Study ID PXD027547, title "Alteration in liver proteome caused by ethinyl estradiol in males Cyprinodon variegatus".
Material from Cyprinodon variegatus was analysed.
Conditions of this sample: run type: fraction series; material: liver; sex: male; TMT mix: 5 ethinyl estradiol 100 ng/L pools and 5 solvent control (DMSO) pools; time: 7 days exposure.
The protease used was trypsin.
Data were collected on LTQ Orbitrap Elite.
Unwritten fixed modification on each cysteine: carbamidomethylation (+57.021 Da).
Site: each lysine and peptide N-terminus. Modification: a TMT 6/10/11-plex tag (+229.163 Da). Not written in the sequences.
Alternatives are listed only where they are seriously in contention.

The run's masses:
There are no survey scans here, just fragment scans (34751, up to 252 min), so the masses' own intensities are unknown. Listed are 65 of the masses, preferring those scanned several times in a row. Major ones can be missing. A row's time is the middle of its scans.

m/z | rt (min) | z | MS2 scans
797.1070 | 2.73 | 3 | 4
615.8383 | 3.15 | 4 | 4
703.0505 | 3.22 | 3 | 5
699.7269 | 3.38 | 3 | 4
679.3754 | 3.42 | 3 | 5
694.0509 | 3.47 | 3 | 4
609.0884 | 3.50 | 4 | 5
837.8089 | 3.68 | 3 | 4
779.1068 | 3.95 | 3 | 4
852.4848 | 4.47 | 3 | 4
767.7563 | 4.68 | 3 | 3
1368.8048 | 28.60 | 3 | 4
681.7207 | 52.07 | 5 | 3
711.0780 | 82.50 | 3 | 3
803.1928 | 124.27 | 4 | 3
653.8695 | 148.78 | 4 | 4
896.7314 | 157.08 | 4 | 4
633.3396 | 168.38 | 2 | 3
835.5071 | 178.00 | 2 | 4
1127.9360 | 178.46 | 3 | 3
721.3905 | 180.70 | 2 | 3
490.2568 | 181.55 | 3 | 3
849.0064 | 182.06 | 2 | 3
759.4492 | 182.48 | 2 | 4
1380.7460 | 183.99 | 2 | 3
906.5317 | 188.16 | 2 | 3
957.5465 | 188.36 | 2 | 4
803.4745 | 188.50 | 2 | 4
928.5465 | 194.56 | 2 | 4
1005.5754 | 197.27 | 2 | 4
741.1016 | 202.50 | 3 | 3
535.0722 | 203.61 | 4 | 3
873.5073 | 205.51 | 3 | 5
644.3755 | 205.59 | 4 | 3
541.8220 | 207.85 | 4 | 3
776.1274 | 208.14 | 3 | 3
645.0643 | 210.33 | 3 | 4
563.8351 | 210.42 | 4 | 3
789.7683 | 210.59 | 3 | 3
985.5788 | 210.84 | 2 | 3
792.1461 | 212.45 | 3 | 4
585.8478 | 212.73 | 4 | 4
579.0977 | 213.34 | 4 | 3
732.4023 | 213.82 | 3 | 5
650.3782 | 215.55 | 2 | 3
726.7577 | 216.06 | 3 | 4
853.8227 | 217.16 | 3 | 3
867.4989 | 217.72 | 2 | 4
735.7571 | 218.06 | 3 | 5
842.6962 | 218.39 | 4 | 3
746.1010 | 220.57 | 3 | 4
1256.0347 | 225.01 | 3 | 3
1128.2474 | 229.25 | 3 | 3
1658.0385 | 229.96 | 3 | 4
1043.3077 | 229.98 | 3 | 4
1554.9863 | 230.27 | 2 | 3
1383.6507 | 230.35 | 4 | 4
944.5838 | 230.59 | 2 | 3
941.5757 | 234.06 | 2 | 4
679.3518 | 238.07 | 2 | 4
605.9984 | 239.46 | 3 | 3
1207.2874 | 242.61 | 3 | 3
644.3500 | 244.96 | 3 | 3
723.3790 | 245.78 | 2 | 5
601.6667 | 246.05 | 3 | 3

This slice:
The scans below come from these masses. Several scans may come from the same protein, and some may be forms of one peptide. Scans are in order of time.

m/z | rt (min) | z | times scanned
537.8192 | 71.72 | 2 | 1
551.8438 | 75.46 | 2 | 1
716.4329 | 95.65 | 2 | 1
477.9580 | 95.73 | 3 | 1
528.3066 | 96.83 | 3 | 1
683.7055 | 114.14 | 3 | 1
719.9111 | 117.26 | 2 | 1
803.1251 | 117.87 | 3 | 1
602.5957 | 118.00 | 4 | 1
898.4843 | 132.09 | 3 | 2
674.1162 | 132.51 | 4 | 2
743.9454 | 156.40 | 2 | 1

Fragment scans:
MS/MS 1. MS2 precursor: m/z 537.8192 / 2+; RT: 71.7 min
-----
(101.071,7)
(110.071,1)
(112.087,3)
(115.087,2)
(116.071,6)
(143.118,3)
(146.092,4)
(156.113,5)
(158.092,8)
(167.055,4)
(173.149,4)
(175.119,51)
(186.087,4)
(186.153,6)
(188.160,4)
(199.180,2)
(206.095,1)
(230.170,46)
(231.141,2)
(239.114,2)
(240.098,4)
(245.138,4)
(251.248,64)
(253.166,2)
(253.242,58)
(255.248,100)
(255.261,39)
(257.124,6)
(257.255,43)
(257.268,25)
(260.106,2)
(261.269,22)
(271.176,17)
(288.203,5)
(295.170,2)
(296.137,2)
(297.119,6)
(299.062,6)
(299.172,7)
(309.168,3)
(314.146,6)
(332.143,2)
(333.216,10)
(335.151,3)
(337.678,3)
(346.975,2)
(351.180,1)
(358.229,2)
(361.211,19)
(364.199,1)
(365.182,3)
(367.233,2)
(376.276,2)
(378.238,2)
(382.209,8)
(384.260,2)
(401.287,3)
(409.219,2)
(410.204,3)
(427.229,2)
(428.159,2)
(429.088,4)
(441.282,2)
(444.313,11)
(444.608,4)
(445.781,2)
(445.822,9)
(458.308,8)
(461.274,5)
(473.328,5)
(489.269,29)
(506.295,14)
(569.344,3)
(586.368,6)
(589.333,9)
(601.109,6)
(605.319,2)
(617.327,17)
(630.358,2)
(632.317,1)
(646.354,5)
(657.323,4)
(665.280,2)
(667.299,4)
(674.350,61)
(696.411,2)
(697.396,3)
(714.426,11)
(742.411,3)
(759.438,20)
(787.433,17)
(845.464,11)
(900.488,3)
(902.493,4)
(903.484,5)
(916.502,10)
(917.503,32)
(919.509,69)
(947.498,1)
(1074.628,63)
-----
Ion assignments: 101.071 [imm(Q)] | 112.087 [imm(R-NH3)] | 158.092 [y1-NH3] | 175.119 [y1] | 230.170 [whole tag] | 271.176 [y2-NH3] | 288.203 [y2] | 299.172 [internal QGI] | 314.146 [internal QQG] | 333.216 [a1] | 361.211 [b1] | 384.260 [y3-NH3] | 401.287 [y3] | 427.229 [internal QQGI] | 441.282 [y4-NH3] | 458.308 [y4] | 461.274 [a2] | 489.269 [b2] | 569.344 [y5-NH3] | 586.368 [y5] | 589.333 [a3] | 617.327 [b3] | 646.354 [a4] | 657.323 [b4-NH3] | 674.350 [b4] | 697.396 [y6-NH3] | 714.426 [y6] | 759.438 [a5] | 787.433 [b5] | 1074.628 [parent]
Peptide call: MQQGIIR
Assignment confidence: firm, 99%

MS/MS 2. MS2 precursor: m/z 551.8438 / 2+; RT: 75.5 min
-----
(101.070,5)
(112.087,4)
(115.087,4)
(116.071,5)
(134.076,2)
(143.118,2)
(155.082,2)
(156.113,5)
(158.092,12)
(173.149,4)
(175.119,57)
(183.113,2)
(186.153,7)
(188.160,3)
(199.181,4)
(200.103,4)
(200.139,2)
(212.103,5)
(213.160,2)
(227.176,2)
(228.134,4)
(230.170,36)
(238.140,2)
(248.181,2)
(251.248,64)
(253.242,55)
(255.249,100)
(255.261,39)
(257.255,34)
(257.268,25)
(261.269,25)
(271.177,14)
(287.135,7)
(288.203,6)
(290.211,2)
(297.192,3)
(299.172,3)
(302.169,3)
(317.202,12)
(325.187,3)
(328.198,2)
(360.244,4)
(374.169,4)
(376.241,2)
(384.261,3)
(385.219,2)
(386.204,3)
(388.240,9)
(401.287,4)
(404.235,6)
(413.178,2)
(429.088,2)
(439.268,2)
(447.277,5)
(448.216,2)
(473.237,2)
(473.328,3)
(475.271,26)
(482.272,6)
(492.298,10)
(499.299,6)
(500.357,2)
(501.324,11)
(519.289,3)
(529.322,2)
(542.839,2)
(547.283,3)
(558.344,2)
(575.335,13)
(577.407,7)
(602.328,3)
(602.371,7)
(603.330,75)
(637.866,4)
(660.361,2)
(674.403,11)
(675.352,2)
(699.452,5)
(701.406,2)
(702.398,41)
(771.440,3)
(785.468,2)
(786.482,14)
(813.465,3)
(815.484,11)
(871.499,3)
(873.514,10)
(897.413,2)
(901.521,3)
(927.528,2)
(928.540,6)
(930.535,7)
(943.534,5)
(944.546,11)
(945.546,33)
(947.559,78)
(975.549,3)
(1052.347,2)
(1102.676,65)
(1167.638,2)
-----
Ion assignments: 101.070 [imm(Q)] | 112.087 [imm(R-NH3)] | 158.092 [y1-NH3] | 175.119 [y1] | 230.170 [whole tag] | 271.177 [y2-NH3] | 287.135 [internal SAQ] | 288.203 [y2] | 299.172 [internal AQV] | 317.202 [b1] | 376.241 [a2] | 384.261 [y3-NH3] | 386.204 [internal SAQV] | 401.287 [y3] | 404.235 [b2] | 447.277 [a3] | 475.271 [b3] | 500.357 [y4] | 542.839 [parent-H2O 2+] | 575.335 [a4] | 603.330 [b4] | 674.403 [a5] | 699.452 [y6] | 702.398 [b5] | 786.482 [y7] | 815.484 [b6] | 1102.676 [parent]
Peptide call: SSAQVLLR
Assignment confidence: firm, 99%
Probable co-eluting peptide: SALTPGGLR (2+), giving 388.240 [b2] | 499.299 [y5] | 501.324 [b3] | 602.371 [b4] | 813.465 [b7]

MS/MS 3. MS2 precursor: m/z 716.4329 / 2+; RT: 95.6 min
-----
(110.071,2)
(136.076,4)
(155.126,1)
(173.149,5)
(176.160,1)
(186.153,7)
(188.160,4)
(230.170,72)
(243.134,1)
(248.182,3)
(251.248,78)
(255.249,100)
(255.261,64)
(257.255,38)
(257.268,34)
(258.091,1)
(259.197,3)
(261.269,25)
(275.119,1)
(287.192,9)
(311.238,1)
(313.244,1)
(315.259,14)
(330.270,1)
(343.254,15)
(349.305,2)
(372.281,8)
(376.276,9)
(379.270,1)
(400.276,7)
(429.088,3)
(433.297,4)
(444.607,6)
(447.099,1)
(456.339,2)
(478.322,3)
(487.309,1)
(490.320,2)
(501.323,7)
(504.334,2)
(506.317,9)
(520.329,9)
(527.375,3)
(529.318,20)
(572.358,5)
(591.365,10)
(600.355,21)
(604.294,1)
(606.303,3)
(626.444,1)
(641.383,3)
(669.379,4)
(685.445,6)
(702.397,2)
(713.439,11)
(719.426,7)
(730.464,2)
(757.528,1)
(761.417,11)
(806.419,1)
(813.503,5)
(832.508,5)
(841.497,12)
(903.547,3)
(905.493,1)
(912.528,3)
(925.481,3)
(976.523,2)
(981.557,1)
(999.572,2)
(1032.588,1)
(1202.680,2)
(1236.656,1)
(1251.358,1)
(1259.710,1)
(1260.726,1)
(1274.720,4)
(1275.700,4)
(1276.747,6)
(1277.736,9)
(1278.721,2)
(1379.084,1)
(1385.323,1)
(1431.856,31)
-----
Ion assignments: 230.170 [whole tag] | 259.197 [a1] | 287.192 [b1] | 372.281 [a2] | 376.276 [y1] | 400.276 [b2] | 433.297 [y2] | 501.323 [a3] | 520.329 [y3] | 529.318 [b3] | 572.358 [a4] | 591.365 [y4] | 600.355 [b4] | 685.445 [a5] | 702.397 [y5-NH3] | 713.439 [b5] | 719.426 [y5] | 813.503 [a6] | 832.508 [y6] | 841.497 [b6] | 903.547 [y7] | 912.528 [b7] | 981.557 [b8-H2O] | 999.572 [b8] | 1032.588 [y8] | 1431.856 [parent]
Peptide call: GLEALQASGK
Assignment confidence: firm, 99%

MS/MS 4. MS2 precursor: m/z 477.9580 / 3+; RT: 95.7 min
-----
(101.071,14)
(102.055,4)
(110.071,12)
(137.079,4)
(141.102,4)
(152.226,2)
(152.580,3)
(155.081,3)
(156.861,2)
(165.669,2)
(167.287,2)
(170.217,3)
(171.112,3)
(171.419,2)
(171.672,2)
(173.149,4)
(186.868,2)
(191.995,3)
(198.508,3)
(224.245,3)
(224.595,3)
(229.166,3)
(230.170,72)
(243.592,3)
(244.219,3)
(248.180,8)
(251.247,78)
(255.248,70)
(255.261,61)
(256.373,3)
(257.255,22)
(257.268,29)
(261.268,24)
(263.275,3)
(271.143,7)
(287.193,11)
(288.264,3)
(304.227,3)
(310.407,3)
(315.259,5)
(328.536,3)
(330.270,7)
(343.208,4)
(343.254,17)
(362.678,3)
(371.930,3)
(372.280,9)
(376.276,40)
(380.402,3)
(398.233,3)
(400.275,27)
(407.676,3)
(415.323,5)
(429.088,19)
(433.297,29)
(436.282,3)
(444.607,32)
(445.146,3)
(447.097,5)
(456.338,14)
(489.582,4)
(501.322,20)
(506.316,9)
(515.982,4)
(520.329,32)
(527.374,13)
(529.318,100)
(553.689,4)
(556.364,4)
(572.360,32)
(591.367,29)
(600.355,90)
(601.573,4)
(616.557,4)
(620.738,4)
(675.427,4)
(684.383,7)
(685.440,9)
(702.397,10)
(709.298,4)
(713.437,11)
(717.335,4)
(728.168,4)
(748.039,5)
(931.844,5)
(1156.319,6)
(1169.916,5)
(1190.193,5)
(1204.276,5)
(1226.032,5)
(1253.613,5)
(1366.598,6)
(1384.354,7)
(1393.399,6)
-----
Same neutral mass as scan 3, in a different charge state and at about the same time. Shared peaks include that scan's b2, b3, b4, b5, y1, y2, y3 and y4.
Ion assignments: 101.071 [imm(Q)] | 102.055 [imm(E)] | 230.170 [whole tag] | 287.193 [b1] | 372.280 [a2] | 376.276 [y1] | 400.275 [b2] | 433.297 [y2] | 501.322 [a3] | 520.329 [y3] | 529.318 [b3] | 572.360 [a4] | 591.367 [y4] | 600.355 [b4] | 685.440 [a5] | 702.397 [y5-NH3] | 713.437 [b5]
Peptide call: GLEALQASGK
Assignment confidence: firm, 99%

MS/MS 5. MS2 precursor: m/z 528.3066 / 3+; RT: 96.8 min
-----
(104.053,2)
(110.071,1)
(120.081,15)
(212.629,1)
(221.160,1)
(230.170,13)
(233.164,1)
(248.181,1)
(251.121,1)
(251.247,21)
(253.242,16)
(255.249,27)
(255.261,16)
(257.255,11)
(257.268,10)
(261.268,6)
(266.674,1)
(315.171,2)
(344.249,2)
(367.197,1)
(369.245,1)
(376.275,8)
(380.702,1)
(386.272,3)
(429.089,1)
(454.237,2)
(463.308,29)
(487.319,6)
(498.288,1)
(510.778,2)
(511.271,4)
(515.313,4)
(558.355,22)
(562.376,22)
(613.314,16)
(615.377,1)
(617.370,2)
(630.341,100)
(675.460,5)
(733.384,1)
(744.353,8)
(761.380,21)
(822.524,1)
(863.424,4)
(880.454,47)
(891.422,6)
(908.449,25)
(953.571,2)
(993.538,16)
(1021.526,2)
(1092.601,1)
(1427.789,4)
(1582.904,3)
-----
Ion assignments: 104.053 [imm(M)] | 120.081 [imm(F)] | 230.170 [whole tag] | 376.275 [y1] | 386.272 [b1] | 463.308 [y2] | 487.319 [a2] | 498.288 [b2-NH3] | 511.271 [b6 2+] | 515.313 [b2] | 562.376 [y3] | 613.314 [b3-NH3] | 630.341 [b3] | 675.460 [y4] | 733.384 [a4] | 744.353 [b4-NH3] | 761.380 [b4] | 822.524 [y5] | 880.454 [a5] | 891.422 [b5-NH3] | 908.449 [b5] | 953.571 [y6] | 993.538 [a6] | 1021.526 [b6] | 1582.904 [parent]
Peptide call: REDMFIVSK
Assignment confidence: firm, 99%

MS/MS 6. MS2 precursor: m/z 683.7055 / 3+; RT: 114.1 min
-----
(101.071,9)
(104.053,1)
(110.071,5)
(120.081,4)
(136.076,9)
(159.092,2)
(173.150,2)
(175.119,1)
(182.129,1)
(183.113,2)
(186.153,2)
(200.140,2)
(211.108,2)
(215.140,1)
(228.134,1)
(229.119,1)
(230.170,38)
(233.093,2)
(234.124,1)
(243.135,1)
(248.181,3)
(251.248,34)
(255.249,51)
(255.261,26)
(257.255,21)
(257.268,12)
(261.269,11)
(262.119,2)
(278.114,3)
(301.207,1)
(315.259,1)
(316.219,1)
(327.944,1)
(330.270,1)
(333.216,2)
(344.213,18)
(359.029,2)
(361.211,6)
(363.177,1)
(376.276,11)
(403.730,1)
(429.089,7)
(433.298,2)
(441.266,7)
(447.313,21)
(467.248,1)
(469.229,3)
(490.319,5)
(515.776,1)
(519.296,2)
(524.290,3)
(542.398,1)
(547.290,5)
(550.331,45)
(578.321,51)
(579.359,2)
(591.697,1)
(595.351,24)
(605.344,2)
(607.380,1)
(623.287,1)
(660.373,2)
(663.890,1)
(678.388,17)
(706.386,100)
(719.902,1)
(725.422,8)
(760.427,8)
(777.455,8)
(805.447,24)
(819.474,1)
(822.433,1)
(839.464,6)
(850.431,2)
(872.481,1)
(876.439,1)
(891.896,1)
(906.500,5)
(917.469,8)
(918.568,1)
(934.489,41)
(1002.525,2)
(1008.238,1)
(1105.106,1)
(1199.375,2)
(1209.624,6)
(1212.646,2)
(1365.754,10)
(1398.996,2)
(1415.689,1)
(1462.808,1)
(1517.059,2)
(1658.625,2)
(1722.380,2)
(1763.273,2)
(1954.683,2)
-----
Ion assignments: 101.071 [imm(Q)] | 104.053 [imm(M)] | 110.071 [imm(H)] | 120.081 [imm(F)] | 136.076 [imm(Y)] | 200.140 [internal QV-CO] | 211.108 [internal VE-H2O] | 215.140 [internal EL-CO] | 228.134 [internal QV] | 229.119 [internal VE] | 230.170 [whole tag] | 234.124 [internal NF-CO] | 243.135 [internal EL] | 262.119 [internal NF] | 278.114 [internal YN] | 316.219 [a1] | 344.213 [b1] | 363.177 [internal PHQ] | 376.276 [y1] | 441.266 [b2] | 447.313 [y2] | 515.776 [b7-NH3 2+] | 524.290 [b7 2+] | 550.331 [a3] | 578.321 [b3] | 678.388 [a4] | 706.386 [b4] | 725.422 [y4] | 777.455 [a5] | 805.447 [b5] | 822.433 [y5-NH3] | 839.464 [y5] | 906.500 [a6] | 917.469 [b6-NH3] | 934.489 [b6] | 1002.525 [y6]
Peptide call: NPHQVELYNFMAK
Assignment confidence: firm, 99%

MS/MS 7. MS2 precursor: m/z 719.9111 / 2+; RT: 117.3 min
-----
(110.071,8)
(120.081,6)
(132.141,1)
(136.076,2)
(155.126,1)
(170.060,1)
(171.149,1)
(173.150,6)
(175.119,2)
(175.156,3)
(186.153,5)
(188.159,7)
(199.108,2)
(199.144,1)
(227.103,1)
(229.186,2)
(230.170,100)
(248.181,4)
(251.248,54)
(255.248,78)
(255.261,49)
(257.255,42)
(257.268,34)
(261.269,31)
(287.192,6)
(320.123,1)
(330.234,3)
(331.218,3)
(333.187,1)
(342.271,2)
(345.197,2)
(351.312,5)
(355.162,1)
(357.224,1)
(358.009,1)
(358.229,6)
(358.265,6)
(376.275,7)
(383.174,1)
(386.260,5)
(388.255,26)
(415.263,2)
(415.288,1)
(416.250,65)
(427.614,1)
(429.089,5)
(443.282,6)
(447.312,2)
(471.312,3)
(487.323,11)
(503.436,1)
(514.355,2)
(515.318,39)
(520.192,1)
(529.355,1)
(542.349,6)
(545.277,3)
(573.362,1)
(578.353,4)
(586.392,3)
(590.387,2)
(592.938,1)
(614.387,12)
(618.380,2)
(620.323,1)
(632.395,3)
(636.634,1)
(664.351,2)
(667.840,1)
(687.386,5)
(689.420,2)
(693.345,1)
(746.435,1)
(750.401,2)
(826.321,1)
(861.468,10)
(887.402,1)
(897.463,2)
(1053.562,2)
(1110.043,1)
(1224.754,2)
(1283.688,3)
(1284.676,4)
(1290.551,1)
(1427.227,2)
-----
Ion assignments: 120.081 [imm(F)] | 230.170 [whole tag] | 287.192 [b1] | 358.265 [a2] | 376.275 [y1] | 386.260 [b2] | 415.288 [a3] | 443.282 [b3] | 447.312 [y2] | 514.355 [a4] | 542.349 [b4] | 578.353 [y3] | 689.420 [b5] | 746.435 [b6] | 750.401 [y5] | 861.468 [b7] | 897.463 [y6] | 1053.562 [y8]
Peptide call: GVGVFGDMAK
Assignment confidence: good, 90%

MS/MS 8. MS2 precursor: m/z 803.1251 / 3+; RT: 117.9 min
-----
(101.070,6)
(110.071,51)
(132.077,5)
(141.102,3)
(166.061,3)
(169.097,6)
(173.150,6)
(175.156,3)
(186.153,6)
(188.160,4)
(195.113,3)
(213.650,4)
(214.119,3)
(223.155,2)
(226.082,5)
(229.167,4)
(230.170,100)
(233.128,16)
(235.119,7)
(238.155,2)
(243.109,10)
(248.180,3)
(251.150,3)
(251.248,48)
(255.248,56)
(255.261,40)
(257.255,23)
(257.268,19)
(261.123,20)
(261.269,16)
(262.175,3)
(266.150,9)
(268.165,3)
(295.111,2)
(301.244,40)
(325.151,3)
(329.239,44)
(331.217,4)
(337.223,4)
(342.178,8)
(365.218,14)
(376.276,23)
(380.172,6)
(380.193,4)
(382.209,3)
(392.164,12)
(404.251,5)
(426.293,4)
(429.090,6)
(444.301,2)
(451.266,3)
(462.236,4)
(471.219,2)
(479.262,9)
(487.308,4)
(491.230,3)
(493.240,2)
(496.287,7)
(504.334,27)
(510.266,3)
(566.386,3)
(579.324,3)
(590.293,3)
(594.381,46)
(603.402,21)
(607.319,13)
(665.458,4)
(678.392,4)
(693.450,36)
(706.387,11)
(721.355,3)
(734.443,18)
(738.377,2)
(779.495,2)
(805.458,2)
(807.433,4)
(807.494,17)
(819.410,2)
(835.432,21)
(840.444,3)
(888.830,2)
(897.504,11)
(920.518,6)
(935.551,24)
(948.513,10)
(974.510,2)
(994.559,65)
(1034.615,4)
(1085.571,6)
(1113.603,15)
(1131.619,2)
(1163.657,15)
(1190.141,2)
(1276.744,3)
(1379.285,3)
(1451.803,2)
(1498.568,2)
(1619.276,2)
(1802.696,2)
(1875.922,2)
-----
Ion assignments: 101.070 [imm(Q)] | 110.071 [imm(H)] | 230.170 [whole tag] | 266.150 [internal PPA] | 268.165 [internal PAV] | 301.244 [a1] | 329.239 [b1] | 342.178 [internal VNQ] | 365.218 [internal PPAV] | 376.276 [y1] | 380.193 [internal ELH] | 382.209 [internal PAVN] | 392.164 [internal PYM] | 426.293 [b2] | 471.219 [internal NQVE] | 479.262 [internal VELH] | 487.308 [y2-NH3] | 491.230 [internal PYMV] | 504.334 [y2] | 510.266 [internal PAVNQ] | 566.386 [a4] | 594.381 [b4] | 603.402 [y3] | 607.319 [internal PPAVNQ] | 665.458 [a5] | 693.450 [b5] | 734.443 [y4] | 779.495 [a6] | 807.494 [b6] | 897.504 [y5] | 935.551 [b7] | 994.559 [y6] | 1034.615 [b8] | 1131.619 [y7] | 1163.657 [b9] | 1276.744 [b10]
Peptide call: VPPAVNQVELHPYMVQK
Assignment confidence: firm, 99%

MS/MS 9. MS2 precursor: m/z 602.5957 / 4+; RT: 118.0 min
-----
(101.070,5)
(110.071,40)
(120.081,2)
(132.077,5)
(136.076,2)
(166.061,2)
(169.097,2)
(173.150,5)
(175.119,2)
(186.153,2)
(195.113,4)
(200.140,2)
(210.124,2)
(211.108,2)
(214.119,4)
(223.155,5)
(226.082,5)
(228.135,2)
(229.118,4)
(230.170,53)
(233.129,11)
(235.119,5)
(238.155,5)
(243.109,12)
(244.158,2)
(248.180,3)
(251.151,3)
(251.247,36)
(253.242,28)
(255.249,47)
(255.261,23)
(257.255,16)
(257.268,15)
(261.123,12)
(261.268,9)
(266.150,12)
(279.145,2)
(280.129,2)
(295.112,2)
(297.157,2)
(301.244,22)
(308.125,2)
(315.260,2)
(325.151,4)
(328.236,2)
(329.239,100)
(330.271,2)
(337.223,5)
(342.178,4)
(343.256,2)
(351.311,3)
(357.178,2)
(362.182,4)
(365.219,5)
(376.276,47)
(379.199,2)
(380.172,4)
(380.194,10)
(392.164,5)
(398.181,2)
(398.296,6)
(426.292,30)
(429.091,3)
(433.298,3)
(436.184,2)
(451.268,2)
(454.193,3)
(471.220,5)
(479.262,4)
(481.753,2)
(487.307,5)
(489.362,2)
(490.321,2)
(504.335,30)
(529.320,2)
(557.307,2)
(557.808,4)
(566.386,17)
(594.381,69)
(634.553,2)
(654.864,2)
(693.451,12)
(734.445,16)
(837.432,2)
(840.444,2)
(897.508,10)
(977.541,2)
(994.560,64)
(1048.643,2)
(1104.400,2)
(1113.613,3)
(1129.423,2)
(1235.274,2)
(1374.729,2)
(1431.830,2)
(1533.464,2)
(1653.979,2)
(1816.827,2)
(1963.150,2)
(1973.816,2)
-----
The same neutral mass as scan 8, in a different charge state and at about the same time. The peaks in common include that scan's b2, b4, b5, y1, y2, y4, y5 and y6.
Ion assignments: 101.070 [imm(Q)] | 110.071 [imm(H)] | 136.076 [imm(Y)] | 169.097 [internal PA] | 195.113 [internal PP] | 200.140 [internal QV-CO] | 211.108 [internal VE-H2O] | 214.119 [internal VN] | 223.155 [internal LH-CO] | 228.135 [internal QV] | 229.118 [internal VE] | 230.170 [whole tag] | 233.129 [internal PY-CO] | 235.119 [internal HP] | 243.109 [internal NQ] | 244.158 [y2-NH3 2+] | 251.151 [internal LH] | 261.123 [internal PY] | 266.150 [internal PPA] | 295.112 [internal YM] | 301.244 [a1] | 329.239 [b1] | 342.178 [internal VNQ] | 357.178 [internal QVE] | 362.182 [internal ELH-H2O] | 365.219 [internal PPAV] | 376.276 [y1] | 380.194 [internal ELH] | 392.164 [internal PYM] | 398.181 [internal HPY] | 398.296 [a2] | 426.292 [b2] | 471.220 [internal NQVE] | 479.262 [internal VELH] | 487.307 [y2-NH3] | 504.335 [y2] | 566.386 [a4] | 594.381 [b4] | 693.451 [b5] | 734.445 [y4] | 897.508 [y5] | 977.541 [y6-NH3] | 994.560 [y6]
Peptide call: VPPAVNQVELHPYMVQK
Assignment confidence: firm, 99%

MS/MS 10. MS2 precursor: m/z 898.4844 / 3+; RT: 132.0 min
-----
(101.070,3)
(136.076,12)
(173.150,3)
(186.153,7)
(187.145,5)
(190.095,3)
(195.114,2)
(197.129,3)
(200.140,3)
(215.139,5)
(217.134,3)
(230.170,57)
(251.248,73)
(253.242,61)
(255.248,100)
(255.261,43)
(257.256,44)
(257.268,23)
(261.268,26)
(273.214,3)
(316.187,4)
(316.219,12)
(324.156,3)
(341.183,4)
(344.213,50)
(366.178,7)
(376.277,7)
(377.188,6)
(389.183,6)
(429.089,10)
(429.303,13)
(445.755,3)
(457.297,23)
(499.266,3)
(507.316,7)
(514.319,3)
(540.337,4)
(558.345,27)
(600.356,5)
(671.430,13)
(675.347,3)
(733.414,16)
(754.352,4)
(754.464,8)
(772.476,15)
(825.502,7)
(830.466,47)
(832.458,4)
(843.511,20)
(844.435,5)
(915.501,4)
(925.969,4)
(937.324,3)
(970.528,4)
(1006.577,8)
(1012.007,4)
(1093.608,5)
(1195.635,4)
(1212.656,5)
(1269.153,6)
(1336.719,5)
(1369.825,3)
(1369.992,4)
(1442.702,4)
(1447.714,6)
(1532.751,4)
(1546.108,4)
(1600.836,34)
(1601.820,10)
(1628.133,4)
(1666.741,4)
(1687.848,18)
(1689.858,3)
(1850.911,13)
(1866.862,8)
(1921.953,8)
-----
Ion assignments: 136.076 [imm(Y)] | 230.170 [whole tag] | 316.187 [internal TLT] | 316.219 [a1] | 324.156 [internal PPE] | 344.213 [b1] | 376.277 [y1] | 389.183 [internal SPFG] | 429.303 [a2] | 457.297 [b2] | 507.316 [y2] | 540.337 [b3-H2O] | 558.345 [b3] | 671.430 [b4] | 733.414 [y4] | 754.464 [b5-H2O] | 772.476 [b5] | 825.502 [b6-H2O] | 830.466 [y5] | 843.511 [b6] | 844.435 [y13 2+] | 925.969 [y14 2+] | 1006.577 [b7] | 1012.007 [y16 2+] | 1093.608 [b8] | 1195.635 [y8-NH3] | 1212.656 [y8] | 1600.836 [y12] | 1687.848 [y13] | 1689.858 [b14-H2O] | 1850.911 [y14] | 1921.953 [y15]
Peptide call: NITLTAYSPFGSPERPPEMK
Assignment confidence: firm, 99%

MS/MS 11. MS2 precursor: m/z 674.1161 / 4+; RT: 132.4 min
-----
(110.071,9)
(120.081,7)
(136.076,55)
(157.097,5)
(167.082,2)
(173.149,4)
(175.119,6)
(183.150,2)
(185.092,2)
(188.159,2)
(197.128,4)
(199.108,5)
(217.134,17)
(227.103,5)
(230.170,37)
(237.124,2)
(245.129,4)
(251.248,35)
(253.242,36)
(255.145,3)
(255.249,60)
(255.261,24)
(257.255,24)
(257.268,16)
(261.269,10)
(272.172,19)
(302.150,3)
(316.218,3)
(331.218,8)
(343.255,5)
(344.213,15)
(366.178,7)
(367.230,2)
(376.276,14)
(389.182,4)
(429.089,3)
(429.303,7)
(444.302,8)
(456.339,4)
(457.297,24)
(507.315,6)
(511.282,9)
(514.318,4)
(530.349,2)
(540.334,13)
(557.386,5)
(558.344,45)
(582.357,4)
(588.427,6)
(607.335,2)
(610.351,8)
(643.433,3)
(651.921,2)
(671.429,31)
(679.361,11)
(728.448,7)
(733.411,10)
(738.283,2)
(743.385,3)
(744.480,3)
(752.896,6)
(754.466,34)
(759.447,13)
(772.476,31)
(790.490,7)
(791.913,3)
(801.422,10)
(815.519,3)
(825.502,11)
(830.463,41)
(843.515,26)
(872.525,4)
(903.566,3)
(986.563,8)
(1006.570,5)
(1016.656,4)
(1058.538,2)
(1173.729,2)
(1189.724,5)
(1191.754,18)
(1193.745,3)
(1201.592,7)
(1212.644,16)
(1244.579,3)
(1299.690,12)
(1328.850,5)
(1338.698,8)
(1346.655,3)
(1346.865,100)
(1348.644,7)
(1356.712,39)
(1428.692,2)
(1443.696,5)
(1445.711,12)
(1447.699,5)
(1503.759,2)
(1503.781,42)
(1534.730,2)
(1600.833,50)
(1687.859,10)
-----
The same neutral mass as scan 10, in a different charge state and at about the same time. Shared peaks include scan 10's b6, b7, y1, y2, y4, y5, y12 and y13.
Ion assignments: 120.081 [imm(F)] | 136.076 [imm(Y)] | 157.097 [internal SP-CO] | 167.082 [internal SP-H2O] | 185.092 [internal SP] | 199.108 [internal PE-CO] | 217.134 [internal PF-CO] | 227.103 [internal PE] | 230.170 [whole tag] | 245.129 [internal PF] | 302.150 [internal PFG] | 316.218 [a1] | 344.213 [b1] | 376.276 [y1] | 389.182 [internal SPFG] | 429.303 [a2] | 457.297 [b2] | 507.315 [y2] | 530.349 [a3] | 540.334 [b3-H2O] | 558.344 [b3] | 643.433 [a4] | 671.429 [b4] | 733.411 [y4] | 743.385 [y11-H2O 2+] | 744.480 [a5] | 754.466 [b5-H2O] | 772.476 [b5] | 791.913 [y12-H2O 2+] | 815.519 [a6] | 825.502 [b6-H2O] | 830.463 [y5] | 843.515 [b6] | 986.563 [y6] | 1006.570 [b7] | 1299.690 [y9] | 1338.698 [y10-H2O] | 1356.712 [y10] | 1503.781 [y11] | 1600.833 [y12] | 1687.859 [y13]
Peptide call: NITLTAYSPFGSPERPPEMK
Assignment confidence: firm, 99%

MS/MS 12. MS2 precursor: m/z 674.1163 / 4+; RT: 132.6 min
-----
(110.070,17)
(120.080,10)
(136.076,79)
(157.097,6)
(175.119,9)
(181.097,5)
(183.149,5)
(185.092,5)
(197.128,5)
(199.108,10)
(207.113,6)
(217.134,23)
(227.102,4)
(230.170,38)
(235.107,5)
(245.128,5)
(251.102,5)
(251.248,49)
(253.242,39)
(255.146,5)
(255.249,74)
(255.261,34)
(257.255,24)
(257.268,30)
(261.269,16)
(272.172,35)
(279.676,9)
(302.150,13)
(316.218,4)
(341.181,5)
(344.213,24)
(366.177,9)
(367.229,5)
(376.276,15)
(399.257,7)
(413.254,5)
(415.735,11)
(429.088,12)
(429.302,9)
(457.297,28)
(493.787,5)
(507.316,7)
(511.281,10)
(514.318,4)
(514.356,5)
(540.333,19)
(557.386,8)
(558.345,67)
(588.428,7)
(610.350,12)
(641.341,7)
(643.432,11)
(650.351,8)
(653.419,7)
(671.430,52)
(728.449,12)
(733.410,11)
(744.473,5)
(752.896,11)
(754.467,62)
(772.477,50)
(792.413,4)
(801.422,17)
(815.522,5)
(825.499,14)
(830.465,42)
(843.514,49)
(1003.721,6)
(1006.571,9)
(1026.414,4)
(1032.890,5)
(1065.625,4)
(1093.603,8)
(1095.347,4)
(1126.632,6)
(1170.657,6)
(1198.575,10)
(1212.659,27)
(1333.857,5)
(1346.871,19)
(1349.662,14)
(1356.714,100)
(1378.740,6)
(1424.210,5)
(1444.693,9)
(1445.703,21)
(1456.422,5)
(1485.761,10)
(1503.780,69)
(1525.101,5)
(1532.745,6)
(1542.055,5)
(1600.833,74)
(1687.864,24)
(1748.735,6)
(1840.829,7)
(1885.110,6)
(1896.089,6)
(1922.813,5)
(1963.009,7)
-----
Same precursor as scan 11 and at about the same time. Shared peaks include scan 11's y1, y2, y4, y5, y10, y11, y12 and y13.
Ion assignments: 120.080 [imm(F)] | 136.076 [imm(Y)] | 157.097 [internal SP-CO] | 185.092 [internal SP] | 199.108 [internal PE-CO] | 207.113 [internal AY-CO] | 217.134 [internal PF-CO] | 227.102 [internal PE] | 230.170 [whole tag] | 235.107 [internal AY] | 245.128 [internal PF] | 251.102 [internal YS] | 302.150 [internal PFG] | 316.218 [a1] | 344.213 [b1] | 376.276 [y1] | 415.735 [y5 2+] | 429.302 [a2] | 457.297 [b2] | 493.787 [y6 2+] | 507.316 [y2] | 540.333 [b3-H2O] | 558.345 [b3] | 641.341 [y9-H2O 2+] | 643.432 [a4] | 650.351 [y9 2+] | 653.419 [b4-H2O] | 671.430 [b4] | 733.410 [y4] | 754.467 [b5-H2O] | 772.477 [b5] | 792.413 [y12-NH3 2+] | 815.522 [a6] | 825.499 [b6-H2O] | 830.465 [y5] | 843.514 [b6] | 1006.571 [b7] | 1093.603 [b8] | 1212.659 [y8] | 1356.714 [y10] | 1485.761 [y11-H2O] | 1503.780 [y11] | 1600.833 [y12] | 1687.864 [y13]
Peptide call: NITLTAYSPFGSPERPPEMK
Assignment confidence: firm, 99%

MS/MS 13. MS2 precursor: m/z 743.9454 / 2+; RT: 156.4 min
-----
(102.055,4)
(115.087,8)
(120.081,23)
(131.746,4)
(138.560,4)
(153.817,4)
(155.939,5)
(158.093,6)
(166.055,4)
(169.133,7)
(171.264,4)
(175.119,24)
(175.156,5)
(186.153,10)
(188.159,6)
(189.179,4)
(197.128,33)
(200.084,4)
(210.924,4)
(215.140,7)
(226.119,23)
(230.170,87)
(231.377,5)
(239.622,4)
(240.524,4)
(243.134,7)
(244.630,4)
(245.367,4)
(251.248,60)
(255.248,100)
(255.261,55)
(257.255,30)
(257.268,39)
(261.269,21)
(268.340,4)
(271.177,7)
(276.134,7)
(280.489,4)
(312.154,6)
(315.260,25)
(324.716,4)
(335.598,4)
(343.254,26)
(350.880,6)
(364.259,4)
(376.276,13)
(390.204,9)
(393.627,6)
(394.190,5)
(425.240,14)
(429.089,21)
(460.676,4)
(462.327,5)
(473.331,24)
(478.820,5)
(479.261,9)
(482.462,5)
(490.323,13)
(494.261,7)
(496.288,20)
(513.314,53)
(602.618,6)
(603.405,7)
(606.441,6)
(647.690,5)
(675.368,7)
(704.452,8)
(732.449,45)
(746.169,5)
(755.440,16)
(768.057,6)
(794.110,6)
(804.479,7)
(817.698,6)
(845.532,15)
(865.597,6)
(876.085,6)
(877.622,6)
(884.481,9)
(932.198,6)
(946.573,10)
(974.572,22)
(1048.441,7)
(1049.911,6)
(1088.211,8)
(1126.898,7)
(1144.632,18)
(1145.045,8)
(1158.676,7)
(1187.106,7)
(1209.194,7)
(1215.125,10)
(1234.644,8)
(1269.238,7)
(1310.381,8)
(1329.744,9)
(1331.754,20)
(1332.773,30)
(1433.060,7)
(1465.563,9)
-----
Ion assignments: 102.055 [imm(E)] | 120.081 [imm(F)] | 158.093 [y1-NH3] | 175.119 [y1] | 230.170 [whole tag] | 271.177 [y2-NH3] | 315.260 [a1] | 343.254 [b1] | 390.204 [internal FLE] | 462.327 [a2] | 490.323 [b2] | 496.288 [y4-NH3] | 513.314 [y4] | 603.405 [b3] | 704.452 [a4] | 732.449 [b4] | 755.440 [y6] | 845.532 [b5] | 884.481 [y7] | 974.572 [b6] | 1144.632 [y9]
Peptide call: LFLELEPQIR
Assignment confidence: firm, 99%

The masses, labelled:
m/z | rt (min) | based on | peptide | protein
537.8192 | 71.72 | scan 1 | MQQGIIR | alcohol dehydrogenase (NADP(+)) (A0A3Q2DG47)
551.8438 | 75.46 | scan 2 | SSAQVLLR | alcohol dehydrogenase (NADP(+)) (A0A3Q2DG47)
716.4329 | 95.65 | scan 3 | GLEALQASGK | alcohol dehydrogenase (NADP(+)) (A0A3Q2DG47)
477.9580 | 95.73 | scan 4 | GLEALQASGK | alcohol dehydrogenase (NADP(+)) (A0A3Q2DG47)
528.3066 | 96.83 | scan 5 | REDMFIVSK | alcohol dehydrogenase (NADP(+)) (A0A3Q2DG47)
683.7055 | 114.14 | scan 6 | NPHQVELYNFMAK | Methionine--tRNA ligase, cytoplasmic (A0A3Q2GFU8)
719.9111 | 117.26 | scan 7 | GVGVFGDMAK | Methionine--tRNA ligase, cytoplasmic (A0A3Q2GFU8)
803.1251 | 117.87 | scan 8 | VPPAVNQVELHPYMVQK | alcohol dehydrogenase (NADP(+)) (A0A3Q2DG47)
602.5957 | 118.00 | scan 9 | VPPAVNQVELHPYMVQK | alcohol dehydrogenase (NADP(+)) (A0A3Q2DG47)
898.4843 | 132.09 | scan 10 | NITLTAYSPFGSPERPPEMK | alcohol dehydrogenase (NADP(+)) (A0A3Q2DG47)
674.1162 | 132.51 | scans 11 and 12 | NITLTAYSPFGSPERPPEMK | alcohol dehydrogenase (NADP(+)) (A0A3Q2DG47)
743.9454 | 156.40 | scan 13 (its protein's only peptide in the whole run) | LFLELEPQIR | COP9 signalosome complex subunit 1 (A0A3Q2G6E7) (rests on one peptide)

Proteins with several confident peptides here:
- Scans 1, 2, 3, 4, 5, 8, 9, 10, 11 and 12: 6 peptides of alcohol dehydrogenase (NADP(+)) (A0A3Q2DG47). These scans cover residues 69-84, 150-159, 182-198, 208-227 and 252-259 of its 321 residues.
- Scans 6 and 7: 2 peptides of Methionine--tRNA ligase, cytoplasmic (A0A3Q2GFU8). These scans cover residues 542-554 and 599-608 of its 914 residues.